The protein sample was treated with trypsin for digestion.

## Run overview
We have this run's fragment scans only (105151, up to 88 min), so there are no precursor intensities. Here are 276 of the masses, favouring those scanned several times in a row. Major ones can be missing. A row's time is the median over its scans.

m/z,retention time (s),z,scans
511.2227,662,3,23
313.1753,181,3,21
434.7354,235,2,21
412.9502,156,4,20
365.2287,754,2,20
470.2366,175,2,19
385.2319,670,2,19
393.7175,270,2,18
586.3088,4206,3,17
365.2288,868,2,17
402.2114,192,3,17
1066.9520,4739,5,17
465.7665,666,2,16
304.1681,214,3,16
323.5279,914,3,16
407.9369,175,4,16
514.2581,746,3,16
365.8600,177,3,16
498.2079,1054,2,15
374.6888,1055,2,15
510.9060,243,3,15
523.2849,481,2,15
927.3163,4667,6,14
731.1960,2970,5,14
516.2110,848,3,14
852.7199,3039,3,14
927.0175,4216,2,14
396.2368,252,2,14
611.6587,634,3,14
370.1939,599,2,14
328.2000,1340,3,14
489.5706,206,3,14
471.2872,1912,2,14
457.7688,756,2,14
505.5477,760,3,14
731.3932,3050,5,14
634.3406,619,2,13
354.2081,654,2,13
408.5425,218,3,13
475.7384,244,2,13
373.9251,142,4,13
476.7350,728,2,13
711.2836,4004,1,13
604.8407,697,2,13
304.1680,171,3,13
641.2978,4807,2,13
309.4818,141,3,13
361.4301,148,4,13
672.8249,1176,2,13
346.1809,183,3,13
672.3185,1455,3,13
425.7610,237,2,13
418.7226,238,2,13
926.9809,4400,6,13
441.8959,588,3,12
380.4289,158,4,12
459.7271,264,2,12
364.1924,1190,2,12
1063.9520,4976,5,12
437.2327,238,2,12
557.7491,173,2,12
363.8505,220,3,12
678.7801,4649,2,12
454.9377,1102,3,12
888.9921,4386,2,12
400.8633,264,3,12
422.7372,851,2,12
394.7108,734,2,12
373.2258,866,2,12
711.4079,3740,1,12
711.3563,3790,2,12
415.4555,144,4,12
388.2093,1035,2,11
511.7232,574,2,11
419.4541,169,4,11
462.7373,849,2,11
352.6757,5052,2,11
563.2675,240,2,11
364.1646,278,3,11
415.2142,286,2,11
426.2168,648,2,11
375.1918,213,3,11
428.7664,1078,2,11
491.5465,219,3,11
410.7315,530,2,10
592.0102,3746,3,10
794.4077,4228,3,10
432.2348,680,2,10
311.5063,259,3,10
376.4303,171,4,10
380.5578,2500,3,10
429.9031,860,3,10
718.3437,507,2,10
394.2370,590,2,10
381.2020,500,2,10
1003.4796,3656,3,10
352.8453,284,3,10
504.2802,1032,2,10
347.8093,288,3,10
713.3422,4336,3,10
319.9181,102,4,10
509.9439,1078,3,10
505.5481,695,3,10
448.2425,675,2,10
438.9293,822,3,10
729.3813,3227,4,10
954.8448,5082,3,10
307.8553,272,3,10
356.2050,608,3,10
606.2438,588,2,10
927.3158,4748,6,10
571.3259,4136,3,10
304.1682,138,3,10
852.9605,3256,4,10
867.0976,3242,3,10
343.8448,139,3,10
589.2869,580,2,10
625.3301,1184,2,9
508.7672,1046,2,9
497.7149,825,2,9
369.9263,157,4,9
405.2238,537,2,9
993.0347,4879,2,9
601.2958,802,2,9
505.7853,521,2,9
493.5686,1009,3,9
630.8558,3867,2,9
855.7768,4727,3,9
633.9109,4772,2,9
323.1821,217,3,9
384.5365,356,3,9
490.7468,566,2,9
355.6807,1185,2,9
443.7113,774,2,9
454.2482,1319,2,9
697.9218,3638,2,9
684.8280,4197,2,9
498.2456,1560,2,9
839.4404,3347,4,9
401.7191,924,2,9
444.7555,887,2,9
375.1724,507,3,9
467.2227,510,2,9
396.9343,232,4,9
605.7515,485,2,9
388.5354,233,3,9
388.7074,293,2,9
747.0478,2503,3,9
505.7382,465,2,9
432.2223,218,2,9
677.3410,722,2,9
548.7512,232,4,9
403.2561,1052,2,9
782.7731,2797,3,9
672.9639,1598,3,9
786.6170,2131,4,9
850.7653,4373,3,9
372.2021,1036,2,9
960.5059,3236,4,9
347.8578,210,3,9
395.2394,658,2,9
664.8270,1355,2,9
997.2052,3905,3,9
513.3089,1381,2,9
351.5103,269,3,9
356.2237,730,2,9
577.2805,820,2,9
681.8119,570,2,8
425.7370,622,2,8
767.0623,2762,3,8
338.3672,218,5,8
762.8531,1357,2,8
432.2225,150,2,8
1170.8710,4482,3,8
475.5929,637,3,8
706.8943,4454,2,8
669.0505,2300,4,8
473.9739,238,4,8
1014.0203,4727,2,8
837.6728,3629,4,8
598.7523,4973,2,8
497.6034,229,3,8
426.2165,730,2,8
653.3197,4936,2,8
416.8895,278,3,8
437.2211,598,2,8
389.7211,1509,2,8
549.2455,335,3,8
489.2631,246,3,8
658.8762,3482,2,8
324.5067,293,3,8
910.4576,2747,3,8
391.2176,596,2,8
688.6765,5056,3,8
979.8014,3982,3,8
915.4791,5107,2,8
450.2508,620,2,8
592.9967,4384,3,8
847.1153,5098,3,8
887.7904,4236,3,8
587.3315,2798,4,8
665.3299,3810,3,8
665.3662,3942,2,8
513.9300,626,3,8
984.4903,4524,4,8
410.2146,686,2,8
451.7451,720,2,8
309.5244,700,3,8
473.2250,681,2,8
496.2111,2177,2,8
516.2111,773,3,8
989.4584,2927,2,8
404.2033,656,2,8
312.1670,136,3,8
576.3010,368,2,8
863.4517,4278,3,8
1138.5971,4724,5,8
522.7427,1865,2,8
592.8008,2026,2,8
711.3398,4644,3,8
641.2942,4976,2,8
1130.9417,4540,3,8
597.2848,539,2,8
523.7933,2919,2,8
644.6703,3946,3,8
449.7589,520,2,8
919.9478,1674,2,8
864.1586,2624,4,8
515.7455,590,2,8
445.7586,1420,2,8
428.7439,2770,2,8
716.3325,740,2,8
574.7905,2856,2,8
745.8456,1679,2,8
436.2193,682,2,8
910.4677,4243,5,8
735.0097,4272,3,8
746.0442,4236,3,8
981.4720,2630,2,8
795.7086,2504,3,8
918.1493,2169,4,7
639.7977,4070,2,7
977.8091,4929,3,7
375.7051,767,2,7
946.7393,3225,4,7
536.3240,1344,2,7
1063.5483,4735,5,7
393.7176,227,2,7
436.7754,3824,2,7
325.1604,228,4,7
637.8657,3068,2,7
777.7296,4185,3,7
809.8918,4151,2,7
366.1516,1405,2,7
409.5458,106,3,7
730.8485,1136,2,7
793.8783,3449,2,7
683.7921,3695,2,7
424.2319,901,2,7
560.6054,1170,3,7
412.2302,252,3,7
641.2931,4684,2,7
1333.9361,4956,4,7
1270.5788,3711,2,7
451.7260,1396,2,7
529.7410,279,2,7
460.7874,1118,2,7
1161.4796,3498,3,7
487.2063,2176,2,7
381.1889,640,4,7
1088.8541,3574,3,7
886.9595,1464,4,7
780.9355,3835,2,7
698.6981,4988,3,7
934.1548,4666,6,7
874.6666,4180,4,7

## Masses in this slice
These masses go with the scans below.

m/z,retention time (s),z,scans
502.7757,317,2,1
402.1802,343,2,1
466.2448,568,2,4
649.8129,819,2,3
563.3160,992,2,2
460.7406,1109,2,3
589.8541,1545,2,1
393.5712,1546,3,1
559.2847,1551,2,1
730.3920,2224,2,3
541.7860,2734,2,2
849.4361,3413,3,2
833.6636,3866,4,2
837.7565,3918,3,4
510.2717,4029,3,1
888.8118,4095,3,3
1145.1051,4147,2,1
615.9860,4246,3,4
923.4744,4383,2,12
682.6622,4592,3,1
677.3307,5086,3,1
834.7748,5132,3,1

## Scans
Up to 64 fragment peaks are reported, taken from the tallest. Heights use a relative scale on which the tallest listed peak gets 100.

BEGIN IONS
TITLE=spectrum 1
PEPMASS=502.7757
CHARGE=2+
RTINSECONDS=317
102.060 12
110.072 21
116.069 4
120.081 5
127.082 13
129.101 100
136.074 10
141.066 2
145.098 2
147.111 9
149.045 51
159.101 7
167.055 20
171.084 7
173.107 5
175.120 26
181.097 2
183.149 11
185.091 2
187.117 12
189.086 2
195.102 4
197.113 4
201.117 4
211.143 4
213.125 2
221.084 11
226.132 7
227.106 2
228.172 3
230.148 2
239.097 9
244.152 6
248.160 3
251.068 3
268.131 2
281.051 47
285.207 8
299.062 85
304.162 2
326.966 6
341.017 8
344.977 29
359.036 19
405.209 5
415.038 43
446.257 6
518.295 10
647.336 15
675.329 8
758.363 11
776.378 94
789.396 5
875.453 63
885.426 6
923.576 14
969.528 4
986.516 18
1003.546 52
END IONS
Ranked matches:
1. KVEELTER selected as M+1 (0.99)
Peak annotations:
175.120: y1
304.162: y2
405.209: y3
518.295: y4
647.336: y5
776.378: y6
875.453: y7
228.172: b2
758.363: y6-18
211.143: b2-17
1003.546: precursor

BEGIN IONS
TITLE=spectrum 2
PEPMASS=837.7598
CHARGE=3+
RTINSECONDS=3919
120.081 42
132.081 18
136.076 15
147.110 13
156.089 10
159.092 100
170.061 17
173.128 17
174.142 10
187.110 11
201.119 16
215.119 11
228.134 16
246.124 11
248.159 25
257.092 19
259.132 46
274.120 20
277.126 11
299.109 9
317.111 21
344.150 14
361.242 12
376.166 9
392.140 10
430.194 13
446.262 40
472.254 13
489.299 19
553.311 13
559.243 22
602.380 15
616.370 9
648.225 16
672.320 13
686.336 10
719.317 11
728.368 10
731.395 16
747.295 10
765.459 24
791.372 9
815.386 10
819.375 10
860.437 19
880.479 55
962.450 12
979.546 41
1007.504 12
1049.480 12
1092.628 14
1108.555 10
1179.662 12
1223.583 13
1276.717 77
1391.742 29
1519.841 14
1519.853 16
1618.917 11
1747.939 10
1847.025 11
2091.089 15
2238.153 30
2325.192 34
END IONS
Ranked matches:
1. WSFEDVEVKDPSLVDYIQITK (0.99)
Peak annotations:
147.110: y1
248.159: y2
361.242: y3
489.299: y4
602.380: y5
765.459: y6
880.479: y7
979.546: y8
1092.628: y9
1179.662: y10
1276.717: y11
1391.742: y12
1519.841: y13
1618.917: y14
1747.939: y15
1847.025: y16
2091.089: y18
2238.153: y19
2325.192: y20
274.120: b2
246.124: a2
120.081: imm(F)
136.076: imm(Y)
159.092: imm(W)

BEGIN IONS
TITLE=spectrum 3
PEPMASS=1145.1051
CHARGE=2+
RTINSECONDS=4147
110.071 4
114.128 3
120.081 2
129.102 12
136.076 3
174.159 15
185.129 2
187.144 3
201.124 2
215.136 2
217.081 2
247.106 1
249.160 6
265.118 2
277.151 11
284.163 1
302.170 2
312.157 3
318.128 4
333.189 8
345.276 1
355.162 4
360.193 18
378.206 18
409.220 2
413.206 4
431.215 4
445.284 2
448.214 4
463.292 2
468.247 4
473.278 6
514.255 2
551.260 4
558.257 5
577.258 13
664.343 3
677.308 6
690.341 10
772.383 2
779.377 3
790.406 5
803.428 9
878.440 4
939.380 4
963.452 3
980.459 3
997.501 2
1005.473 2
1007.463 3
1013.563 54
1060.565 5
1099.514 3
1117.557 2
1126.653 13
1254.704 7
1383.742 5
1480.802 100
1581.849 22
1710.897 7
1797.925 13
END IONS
Ranked matches:
1. IYTISETPEQLPILIEDASR selected as M+1 (0.99)
Peak annotations:
333.189: y3
448.214: y4
577.258: y5
690.341: y6
803.428: y7
1013.563: y9
1126.653: y10
1254.704: y11
1383.742: y12
1480.802: y13
1581.849: y14
1710.897: y15
1797.925: y16
277.151: b2
378.206: b3
360.193: b3-18
473.278: b4-18
790.406: b7-18
249.160: a2
201.124: internal IS
217.081: internal SE
247.106: internal YT-18
265.118: internal YT
284.163: internal TIS-18
302.170: internal TIS
318.128: internal SET
355.162: internal PEQ
431.215: internal TISE
468.247: internal PEQL
136.076: imm(Y)

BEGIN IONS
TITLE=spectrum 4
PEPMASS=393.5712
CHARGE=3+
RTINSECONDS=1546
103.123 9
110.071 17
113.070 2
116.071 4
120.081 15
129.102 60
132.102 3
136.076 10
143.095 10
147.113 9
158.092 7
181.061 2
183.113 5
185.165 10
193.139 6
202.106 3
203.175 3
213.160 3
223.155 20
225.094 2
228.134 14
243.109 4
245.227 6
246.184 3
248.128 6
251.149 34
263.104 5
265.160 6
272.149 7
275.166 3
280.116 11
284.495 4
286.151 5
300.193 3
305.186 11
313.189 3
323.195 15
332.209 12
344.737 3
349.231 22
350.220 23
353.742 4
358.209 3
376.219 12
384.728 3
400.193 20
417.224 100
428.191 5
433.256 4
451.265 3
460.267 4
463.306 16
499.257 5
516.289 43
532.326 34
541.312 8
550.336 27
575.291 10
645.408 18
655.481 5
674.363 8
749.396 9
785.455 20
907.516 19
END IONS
Ranked matches:
1. HIVISLVNGAR (0.99)
Peak annotations:
417.224: y4
516.289: y5
251.149: b2
350.220: b3
463.306: b4
550.336: b5
332.209: b6^2+
158.092: y1-17
286.151: y3-17
400.193: y4-17
499.257: y5-17
532.326: b5-18
645.408: b6-18
223.155: a2
185.165: internal IV-28
213.160: internal IV
243.109: internal NGA
300.193: internal VIS
110.071: imm(H)

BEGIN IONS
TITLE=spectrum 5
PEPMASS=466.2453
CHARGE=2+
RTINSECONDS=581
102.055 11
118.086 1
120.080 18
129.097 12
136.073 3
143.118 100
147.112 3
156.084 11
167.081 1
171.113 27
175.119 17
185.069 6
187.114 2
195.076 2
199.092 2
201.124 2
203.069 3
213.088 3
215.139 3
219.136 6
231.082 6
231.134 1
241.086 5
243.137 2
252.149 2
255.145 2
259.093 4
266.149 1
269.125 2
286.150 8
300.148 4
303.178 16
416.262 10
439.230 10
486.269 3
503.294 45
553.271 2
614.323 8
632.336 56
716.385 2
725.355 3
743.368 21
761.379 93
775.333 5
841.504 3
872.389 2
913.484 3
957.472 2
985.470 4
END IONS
Ranked matches:
1. GLEESLQR (0.95)
Peak annotations:
175.119: y1
303.178: y2
416.262: y3
503.294: y4
252.149: y4^2+
632.336: y5
761.379: y6
171.113: b2
286.150: y2-17
486.269: y4-17
614.323: y5-18
743.368: y6-18
143.118: a2
201.124: internal SL
259.093: internal EE
102.055: imm(E)

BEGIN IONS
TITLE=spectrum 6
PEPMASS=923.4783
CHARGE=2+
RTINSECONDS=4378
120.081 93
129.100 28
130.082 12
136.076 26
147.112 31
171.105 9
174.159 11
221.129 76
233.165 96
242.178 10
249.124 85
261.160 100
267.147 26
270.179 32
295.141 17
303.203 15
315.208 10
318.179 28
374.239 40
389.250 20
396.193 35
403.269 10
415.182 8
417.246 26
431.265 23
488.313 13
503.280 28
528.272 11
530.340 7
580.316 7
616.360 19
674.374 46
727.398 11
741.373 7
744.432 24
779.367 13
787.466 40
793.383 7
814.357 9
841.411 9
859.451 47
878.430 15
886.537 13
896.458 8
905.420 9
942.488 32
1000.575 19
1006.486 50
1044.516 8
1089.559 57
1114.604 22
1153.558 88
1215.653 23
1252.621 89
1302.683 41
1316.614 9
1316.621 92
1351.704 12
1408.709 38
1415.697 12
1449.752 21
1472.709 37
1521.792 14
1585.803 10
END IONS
Ranked matches:
1. LFLGVYFM[Oxidation]DQIEAGVK (0.99)
Peak annotations:
147.112: y1
303.203: y3
503.280: y5
616.360: y6
744.432: y7
859.451: y8
1006.486: y9
1153.558: y10
1316.621: y11
1415.697: y12
1585.803: y14
261.160: b2
374.239: b3
431.265: b4
530.340: b5
1472.709: b12
727.398: y7-17
942.488: y9-64
1089.559: y10-64
1252.621: y11-64
1408.709: y13-64
1521.792: y14-64
233.165: a2
403.269: a4
270.179: internal LGV
318.179: internal FLG
120.081: imm(F)
136.076: imm(Y)

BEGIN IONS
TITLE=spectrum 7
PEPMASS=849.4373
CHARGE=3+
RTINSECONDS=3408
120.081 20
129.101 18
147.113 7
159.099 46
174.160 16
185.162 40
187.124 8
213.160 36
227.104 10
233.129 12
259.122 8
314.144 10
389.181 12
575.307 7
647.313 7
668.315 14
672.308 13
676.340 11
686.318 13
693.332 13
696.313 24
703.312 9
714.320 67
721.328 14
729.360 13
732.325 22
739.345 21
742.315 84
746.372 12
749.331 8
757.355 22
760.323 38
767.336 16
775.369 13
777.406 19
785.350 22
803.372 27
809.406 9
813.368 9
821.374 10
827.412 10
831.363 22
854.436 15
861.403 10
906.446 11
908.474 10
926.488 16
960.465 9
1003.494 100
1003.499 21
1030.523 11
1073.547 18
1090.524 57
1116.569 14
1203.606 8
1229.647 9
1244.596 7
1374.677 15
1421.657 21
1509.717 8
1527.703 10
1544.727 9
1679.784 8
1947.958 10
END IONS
Ranked matches:
1. IVVDPESSVFVGNLSPETTAEDLK (0.99)
Peak annotations:
147.113: y1
575.307: y5
676.340: y6
777.406: y7
906.446: y8
1003.494: y9
1090.524: y10
1203.606: y11
1374.677: y13
213.160: b2
827.412: b8
926.488: b9
1073.547: b10
1229.647: b12
129.101: y1-18
809.406: b8-18
908.474: b9-18
185.162: a2
120.081: imm(F)

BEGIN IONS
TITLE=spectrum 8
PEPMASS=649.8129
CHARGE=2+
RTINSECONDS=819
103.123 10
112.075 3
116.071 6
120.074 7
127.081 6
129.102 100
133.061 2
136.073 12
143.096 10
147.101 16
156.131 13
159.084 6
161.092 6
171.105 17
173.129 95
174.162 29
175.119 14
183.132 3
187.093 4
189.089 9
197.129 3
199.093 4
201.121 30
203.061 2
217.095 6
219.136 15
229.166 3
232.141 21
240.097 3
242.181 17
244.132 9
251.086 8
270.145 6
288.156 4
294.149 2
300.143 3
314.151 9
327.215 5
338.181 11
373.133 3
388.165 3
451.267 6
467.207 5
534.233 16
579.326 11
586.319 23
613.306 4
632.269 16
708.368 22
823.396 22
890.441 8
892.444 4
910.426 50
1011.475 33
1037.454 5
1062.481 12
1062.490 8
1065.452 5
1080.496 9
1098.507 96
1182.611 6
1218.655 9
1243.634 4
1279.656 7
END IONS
Ranked matches:
1. SLSTSDEQLYR (0.99)
Peak annotations:
175.119: y1
338.181: y2
451.267: y3
579.326: y4
708.368: y5
823.396: y6
910.426: y7
1011.475: y8
1098.507: y9
201.121: b2
288.156: b3
1080.496: y9-18
270.145: b3-18
173.129: a2
161.092: internal ST-28
189.089: internal ST
373.133: internal DEQ

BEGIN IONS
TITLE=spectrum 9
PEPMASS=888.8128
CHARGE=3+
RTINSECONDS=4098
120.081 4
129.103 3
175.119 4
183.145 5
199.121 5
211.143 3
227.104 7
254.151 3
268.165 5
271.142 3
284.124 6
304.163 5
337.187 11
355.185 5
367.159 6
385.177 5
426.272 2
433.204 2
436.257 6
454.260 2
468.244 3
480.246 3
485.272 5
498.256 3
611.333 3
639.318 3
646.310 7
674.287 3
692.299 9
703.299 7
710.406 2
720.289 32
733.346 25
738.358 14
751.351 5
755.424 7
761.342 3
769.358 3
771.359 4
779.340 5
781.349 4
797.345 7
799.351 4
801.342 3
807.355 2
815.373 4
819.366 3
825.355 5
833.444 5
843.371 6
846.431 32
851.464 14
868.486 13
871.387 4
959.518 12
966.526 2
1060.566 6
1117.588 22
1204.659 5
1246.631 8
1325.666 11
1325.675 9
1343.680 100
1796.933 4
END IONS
Ranked matches:
1. ASLNVGNVLPLGSVPEGTIISNVEER (0.99)
Peak annotations:
175.119: y1
304.163: y2
433.204: y3
646.310: y5
733.346: y6
846.431: y7
959.518: y8
1060.566: y9
1117.588: y10
1246.631: y11
1343.680: y12
1796.933: y17
485.272: b5
868.486: b9
1325.666: y12-18
254.151: b3-18
468.244: b5-17
639.318: b7-17
851.464: b9-17
1204.659: b13-18
211.143: internal LP
227.104: internal PE
268.165: internal PLG
271.142: internal NVG
284.124: internal PEG
498.256: internal PEGTI

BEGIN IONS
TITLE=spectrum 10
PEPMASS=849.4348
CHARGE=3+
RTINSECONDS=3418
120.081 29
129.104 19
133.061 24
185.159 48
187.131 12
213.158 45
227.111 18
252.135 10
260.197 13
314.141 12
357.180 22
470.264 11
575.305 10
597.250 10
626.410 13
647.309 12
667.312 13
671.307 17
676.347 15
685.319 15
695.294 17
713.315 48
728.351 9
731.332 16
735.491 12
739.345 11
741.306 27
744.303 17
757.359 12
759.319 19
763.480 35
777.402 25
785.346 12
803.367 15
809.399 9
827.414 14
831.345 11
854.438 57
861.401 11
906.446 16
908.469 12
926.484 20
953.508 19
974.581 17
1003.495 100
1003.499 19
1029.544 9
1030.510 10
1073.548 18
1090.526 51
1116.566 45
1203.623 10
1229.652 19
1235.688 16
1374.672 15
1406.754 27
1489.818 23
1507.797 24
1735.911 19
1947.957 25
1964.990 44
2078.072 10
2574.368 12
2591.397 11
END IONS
Same precursor as scan 7 and at about the same time. Recurring here: that scan's y5, y6, y7, y8, y9, y10, y11 and y13.
Ranked matches:
1. IVVDPESSVFVGNLSPETTAEDLK (0.99)
Peak annotations:
260.197: y2
575.305: y5
676.347: y6
777.402: y7
906.446: y8
1003.495: y9
1090.526: y10
1203.623: y11
1374.672: y13
213.158: b2
827.414: b8
926.484: b9
1073.548: b10
1229.652: b12
129.104: y1-18
809.399: b8-18
908.469: b9-18
120.081: imm(F)

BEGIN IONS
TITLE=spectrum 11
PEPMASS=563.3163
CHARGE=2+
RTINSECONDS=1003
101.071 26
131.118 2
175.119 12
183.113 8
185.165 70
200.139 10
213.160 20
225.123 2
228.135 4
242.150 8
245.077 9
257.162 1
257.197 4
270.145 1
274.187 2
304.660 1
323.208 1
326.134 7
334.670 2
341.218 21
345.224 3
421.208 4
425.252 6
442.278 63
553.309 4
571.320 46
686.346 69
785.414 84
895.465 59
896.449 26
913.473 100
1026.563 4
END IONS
Ranked matches:
1. VIQVDEPAVR (0.99)
Peak annotations:
175.119: y1
274.187: y2
345.224: y3
442.278: y4
571.320: y5
686.346: y6
785.414: y7
913.473: y8
1026.563: y9
213.160: b2
341.218: b3
257.162: y2-17
425.252: y4-17
553.309: y5-18
334.670: y6-18^2+
895.465: y8-18
896.449: y8-17
323.208: b3-18
185.165: a2
200.139: internal QV-28
228.135: internal QV
242.150: internal IQ
245.077: internal DE
101.071: imm(Q)

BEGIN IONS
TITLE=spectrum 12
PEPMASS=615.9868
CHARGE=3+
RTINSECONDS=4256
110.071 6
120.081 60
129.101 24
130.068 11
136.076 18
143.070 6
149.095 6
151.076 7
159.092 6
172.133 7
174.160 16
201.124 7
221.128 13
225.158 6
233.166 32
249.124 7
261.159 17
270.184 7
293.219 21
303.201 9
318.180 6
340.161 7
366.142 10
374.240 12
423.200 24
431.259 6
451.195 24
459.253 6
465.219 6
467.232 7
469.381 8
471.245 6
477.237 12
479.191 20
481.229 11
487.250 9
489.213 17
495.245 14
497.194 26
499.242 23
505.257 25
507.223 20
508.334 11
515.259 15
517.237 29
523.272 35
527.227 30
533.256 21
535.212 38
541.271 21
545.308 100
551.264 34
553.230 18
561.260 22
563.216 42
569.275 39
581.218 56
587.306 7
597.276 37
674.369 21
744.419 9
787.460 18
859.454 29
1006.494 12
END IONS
Same neutral mass as scan 6, at another charge, but 2 min earlier. The peaks in common include scan 6's b2, b3, b4, y3, y7, y8 and y9.
Ranked matches:
1. LFLGVYFM[Oxidation]DQIEAGVK (0.90)
Peak annotations:
303.201: y3
744.419: y7
859.454: y8
1006.494: y9
261.159: b2
374.240: b3
431.259: b4
129.101: y1-18
233.166: a2
120.081: imm(F)
136.076: imm(Y)

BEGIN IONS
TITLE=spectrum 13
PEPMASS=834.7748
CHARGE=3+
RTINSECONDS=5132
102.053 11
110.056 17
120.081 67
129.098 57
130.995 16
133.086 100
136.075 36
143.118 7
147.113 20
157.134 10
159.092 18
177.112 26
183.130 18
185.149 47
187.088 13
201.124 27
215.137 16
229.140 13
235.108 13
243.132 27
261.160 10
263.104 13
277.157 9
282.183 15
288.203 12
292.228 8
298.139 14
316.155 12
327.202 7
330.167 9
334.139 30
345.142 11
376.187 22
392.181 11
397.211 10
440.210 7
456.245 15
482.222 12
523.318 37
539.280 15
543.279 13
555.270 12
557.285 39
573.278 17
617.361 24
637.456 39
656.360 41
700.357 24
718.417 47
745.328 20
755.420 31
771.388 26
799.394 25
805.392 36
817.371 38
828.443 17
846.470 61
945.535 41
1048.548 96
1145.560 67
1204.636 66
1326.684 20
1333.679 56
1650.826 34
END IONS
Ranked matches:
1. VTDGALVVVDTVEGVCVQTETVLR (0.99)
Peak annotations:
288.203: y2
617.361: y5
718.417: y6
846.470: y7
945.535: y8
1048.548: y9
1204.636: y11
1333.679: y12
201.124: b2
656.360: b7
298.139: b3-18
539.280: b6-18
330.167: internal TVE
345.142: internal TDGA

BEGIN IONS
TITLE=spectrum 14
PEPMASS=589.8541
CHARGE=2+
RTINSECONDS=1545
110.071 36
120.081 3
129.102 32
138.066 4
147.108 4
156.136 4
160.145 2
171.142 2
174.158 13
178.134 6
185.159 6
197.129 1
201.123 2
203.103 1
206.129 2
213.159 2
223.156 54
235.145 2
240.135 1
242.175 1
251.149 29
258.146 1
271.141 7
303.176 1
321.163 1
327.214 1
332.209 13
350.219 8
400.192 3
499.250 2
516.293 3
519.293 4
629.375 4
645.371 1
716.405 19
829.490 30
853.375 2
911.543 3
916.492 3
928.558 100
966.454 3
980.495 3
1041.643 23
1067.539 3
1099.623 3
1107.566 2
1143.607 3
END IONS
The same neutral mass as scan 4, at another charge and at about the same time. Recurring here: that scan's b2, b3, b6^2+ and y5.
Ranked matches:
1. HIVISLVNGAR (0.99)
Peak annotations:
303.176: y3
516.293: y5
629.375: y6
716.405: y7
829.490: y8
928.558: y9
1041.643: y10
251.149: b2
350.219: b3
332.209: b6^2+
400.192: y4-17
911.543: y9-17
223.156: a2
201.123: internal IS
213.159: internal IV
271.141: internal VNG
110.071: imm(H)

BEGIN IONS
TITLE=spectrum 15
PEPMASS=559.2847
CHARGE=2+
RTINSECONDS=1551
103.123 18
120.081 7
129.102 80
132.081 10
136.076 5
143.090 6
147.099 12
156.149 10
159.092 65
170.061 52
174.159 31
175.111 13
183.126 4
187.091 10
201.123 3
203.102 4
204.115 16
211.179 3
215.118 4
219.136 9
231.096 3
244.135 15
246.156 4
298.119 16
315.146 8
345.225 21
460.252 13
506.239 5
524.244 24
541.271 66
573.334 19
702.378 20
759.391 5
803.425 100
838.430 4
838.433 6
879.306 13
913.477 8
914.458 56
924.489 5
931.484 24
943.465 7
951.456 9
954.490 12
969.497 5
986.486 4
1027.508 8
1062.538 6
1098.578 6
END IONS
Ranked matches:
1. WQTELDVAR (0.99)
Peak annotations:
246.156: y2
345.225: y3
460.252: y4
573.334: y5
702.378: y6
803.425: y7
931.484: y8
315.146: b2
913.477: y8-18
914.458: y8-17
298.119: b2-17
203.102: internal TE-28
231.096: internal TE
159.092: imm(W)

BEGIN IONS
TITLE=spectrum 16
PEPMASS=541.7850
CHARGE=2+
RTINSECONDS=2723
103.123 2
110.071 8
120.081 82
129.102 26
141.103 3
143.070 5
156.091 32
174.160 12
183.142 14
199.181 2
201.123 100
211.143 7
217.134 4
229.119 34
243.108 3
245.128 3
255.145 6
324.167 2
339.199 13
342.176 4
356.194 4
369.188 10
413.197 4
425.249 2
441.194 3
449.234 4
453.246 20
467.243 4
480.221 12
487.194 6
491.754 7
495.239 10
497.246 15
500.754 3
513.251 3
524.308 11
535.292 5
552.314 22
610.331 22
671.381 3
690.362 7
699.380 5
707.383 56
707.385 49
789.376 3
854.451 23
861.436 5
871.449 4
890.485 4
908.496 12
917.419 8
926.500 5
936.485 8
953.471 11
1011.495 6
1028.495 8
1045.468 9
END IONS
Ranked matches:
1. DIFPLQNVH (0.99)
Peak annotations:
255.145: y2
369.188: y3
497.246: y4
610.331: y5
707.383: y6
854.451: y7
229.119: b2
480.221: y4-17
690.362: y6-17
201.123: a2
211.143: internal PL
217.134: internal FP-28
243.108: internal QN
245.128: internal FP
342.176: internal QNV
356.194: internal LQN
453.246: internal PLQN
552.314: internal PLQNV
110.071: imm(H)
120.081: imm(F)

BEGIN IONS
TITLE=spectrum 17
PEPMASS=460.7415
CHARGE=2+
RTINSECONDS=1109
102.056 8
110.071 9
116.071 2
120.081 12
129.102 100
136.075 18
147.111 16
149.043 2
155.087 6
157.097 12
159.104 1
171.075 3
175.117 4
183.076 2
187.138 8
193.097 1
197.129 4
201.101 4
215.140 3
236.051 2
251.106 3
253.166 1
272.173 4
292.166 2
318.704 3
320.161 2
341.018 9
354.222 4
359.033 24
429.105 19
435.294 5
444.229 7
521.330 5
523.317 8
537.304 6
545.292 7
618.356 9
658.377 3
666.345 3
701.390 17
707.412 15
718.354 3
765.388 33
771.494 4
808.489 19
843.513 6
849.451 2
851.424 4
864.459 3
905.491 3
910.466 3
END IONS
Ranked matches: no confident match

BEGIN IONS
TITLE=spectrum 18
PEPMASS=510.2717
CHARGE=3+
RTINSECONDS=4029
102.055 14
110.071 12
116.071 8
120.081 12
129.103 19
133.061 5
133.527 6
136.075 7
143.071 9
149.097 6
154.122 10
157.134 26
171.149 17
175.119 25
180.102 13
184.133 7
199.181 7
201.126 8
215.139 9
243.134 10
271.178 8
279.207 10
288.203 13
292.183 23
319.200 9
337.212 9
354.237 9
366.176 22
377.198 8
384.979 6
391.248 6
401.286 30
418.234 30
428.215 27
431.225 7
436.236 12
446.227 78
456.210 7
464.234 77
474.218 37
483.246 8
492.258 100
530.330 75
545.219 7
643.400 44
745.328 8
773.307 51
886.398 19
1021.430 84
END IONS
Ranked matches:
1. DIHYDELLELIR (0.99)
Peak annotations:
175.119: y1
288.203: y2
401.286: y3
530.330: y4
366.176: b3
773.307: b6
886.398: b7
271.178: y2-17
201.126: a2
102.055: imm(E)
110.071: imm(H)
136.075: imm(Y)

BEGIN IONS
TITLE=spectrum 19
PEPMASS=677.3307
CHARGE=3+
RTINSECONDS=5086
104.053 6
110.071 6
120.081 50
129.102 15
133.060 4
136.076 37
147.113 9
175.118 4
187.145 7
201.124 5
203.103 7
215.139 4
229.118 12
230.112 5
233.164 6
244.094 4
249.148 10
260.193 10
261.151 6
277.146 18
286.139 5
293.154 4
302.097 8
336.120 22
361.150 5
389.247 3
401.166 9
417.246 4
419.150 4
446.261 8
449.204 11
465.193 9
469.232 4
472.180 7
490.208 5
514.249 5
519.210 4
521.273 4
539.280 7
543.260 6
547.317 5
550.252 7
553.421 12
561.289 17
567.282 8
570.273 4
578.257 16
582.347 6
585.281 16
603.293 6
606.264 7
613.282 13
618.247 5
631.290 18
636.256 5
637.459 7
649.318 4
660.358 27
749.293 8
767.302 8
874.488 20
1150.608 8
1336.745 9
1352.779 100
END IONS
Ranked matches:
1. ENYTQMIFETIVDGEIK (0.99)
Peak annotations:
147.113: y1
446.261: y4
561.289: y5
660.358: y6
874.488: y8
1150.608: y10
244.094: b2
636.256: b5
767.302: b6
129.102: y1-18
618.247: b5-18
749.293: b6-18
302.097: internal DGE
401.166: internal VDGE
104.053: imm(M)
120.081: imm(F)
136.076: imm(Y)

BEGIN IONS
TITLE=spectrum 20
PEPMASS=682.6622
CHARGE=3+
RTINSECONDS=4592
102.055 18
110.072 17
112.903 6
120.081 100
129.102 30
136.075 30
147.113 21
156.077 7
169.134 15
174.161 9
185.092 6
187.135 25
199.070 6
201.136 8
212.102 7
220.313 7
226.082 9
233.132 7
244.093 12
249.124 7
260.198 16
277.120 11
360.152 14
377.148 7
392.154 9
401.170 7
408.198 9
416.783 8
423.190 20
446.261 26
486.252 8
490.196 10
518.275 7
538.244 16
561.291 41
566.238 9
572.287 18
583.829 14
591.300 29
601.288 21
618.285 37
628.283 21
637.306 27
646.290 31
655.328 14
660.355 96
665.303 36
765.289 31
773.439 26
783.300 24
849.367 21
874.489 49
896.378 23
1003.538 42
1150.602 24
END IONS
Compared with scan 19, this peptide measures about 15.99 Da heavier. The peaks in common include scan 19's b2, y1, y4, y5, y6, y8 and y10. Moved by the same mass: scan 19's b6 to 783.300.
Ranked matches:
1. ENYTQM[Oxidation]IFETIVDGEIK (0.99)
Peak annotations:
147.113: y1
260.198: y2
446.261: y4
561.291: y5
660.355: y6
773.439: y7
874.489: y8
1003.538: y9
1150.602: y10
244.093: b2
783.300: b6
896.378: b7
129.102: y1-18
226.082: b2-18
490.196: b4-18
765.289: b6-18
102.055: a1
249.124: internal FE-28
277.120: internal FE
377.148: internal TQM[Oxidation]
401.170: internal VDGE
408.198: internal M[Oxidation]IF
120.081: imm(F)
136.075: imm(Y)

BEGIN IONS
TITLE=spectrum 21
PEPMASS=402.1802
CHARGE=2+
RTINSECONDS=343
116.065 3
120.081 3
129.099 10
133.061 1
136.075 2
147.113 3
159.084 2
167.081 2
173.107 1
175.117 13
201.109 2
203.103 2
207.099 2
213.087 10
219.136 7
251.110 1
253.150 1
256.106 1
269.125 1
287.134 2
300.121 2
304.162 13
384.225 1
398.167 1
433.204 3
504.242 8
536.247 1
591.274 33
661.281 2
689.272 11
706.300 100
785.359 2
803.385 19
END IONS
Ranked matches:
1. PDSENNK (0.90)
Peak annotations:
147.113: y1
504.242: y4
591.274: y5
706.300: y6
213.087: b2
300.121: b3
287.134: y5-18^2+
689.272: y6-17

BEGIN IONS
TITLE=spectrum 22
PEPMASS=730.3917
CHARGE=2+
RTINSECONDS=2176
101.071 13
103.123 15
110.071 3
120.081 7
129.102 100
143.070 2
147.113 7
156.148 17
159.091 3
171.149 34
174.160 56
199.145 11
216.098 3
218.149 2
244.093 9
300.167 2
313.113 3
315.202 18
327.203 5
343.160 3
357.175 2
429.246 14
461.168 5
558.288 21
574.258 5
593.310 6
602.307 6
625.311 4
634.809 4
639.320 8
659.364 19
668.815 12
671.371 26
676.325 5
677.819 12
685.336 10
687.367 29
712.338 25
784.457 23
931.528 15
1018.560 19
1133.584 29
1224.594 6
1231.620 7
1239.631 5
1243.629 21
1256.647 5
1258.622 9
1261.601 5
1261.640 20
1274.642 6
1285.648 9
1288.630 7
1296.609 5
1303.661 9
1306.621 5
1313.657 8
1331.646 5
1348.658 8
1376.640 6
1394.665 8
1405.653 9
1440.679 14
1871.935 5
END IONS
Ranked matches:
1. VVQDSFLIENPAK (0.99)
Peak annotations:
147.113: y1
218.149: y2
315.202: y3
429.246: y4
558.288: y5
671.371: y6
784.457: y7
931.528: y8
1018.560: y9
1133.584: y10
1261.640: y11
199.145: b2
327.203: b3
676.325: b6
1313.657: b12
129.102: y1-18
1243.629: y11-18
171.149: a2
343.160: internal VQD
357.175: internal IEN
101.071: imm(Q)
120.081: imm(F)

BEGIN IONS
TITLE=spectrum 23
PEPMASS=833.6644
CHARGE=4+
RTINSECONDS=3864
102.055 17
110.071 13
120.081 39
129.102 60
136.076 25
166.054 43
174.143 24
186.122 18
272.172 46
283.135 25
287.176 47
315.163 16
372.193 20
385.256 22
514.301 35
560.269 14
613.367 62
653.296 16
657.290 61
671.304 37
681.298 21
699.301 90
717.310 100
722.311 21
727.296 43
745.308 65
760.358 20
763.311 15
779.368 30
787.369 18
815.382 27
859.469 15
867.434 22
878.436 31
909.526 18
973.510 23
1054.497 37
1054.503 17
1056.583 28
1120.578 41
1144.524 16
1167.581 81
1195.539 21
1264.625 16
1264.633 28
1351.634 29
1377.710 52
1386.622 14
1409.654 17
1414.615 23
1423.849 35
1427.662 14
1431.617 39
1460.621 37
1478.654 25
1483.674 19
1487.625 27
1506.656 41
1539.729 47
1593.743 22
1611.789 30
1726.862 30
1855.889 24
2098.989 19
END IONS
Ranked matches:
1. DGKPVSAFHDIPLYADEAN[Deamidated]GIFNM[Oxidation]VVEIPR (0.80)
2. DGKPVSAFHDIPLYADEANGIFNM[Oxidation]VVEIPR selected as M+1 (0.10)
Peak annotations, assuming the first:
272.172: y2
385.256: y3
514.301: y4
613.367: y5
859.469: y7
973.510: y8
1120.578: y9
1054.497: b10
1167.581: b11
1264.633: b12
1377.710: b13
1611.789: b15
1726.862: b16
1855.889: b17
2098.989: b20
1409.654: b26^2+
1056.583: y9-64
283.135: b3-18
1351.634: b25-17^2+
560.269: internal PLYAD
102.055: imm(E)
110.071: imm(H)
120.081: imm(F)
136.076: imm(Y)

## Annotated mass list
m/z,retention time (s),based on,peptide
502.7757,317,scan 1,KVEELTER selected as M+1
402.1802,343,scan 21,PDSENNK
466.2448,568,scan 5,GLEESLQR
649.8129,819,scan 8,SLSTSDEQLYR
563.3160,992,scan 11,VIQVDEPAVR
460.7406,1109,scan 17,unknown
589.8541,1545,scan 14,HIVISLVNGAR
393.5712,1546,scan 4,HIVISLVNGAR
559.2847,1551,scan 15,WQTELDVAR
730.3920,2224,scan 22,VVQDSFLIENPAK
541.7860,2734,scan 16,DIFPLQNVH
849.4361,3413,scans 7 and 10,IVVDPESSVFVGNLSPETTAEDLK
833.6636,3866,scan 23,DGKPVSAFHDIPLYADEAN[Deamidated]GIFNM[Oxidation]VVEIPR (uncertain)
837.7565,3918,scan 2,WSFEDVEVKDPSLVDYIQITK
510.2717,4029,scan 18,DIHYDELLELIR
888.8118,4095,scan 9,ASLNVGNVLPLGSVPEGTIISNVEER
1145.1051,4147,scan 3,IYTISETPEQLPILIEDASR selected as M+1
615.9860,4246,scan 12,LFLGVYFM[Oxidation]DQIEAGVK
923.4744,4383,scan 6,LFLGVYFM[Oxidation]DQIEAGVK
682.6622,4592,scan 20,ENYTQM[Oxidation]IFETIVDGEIK
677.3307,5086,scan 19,ENYTQMIFETIVDGEIK
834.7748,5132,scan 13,VTDGALVVVDTVEGVCVQTETVLR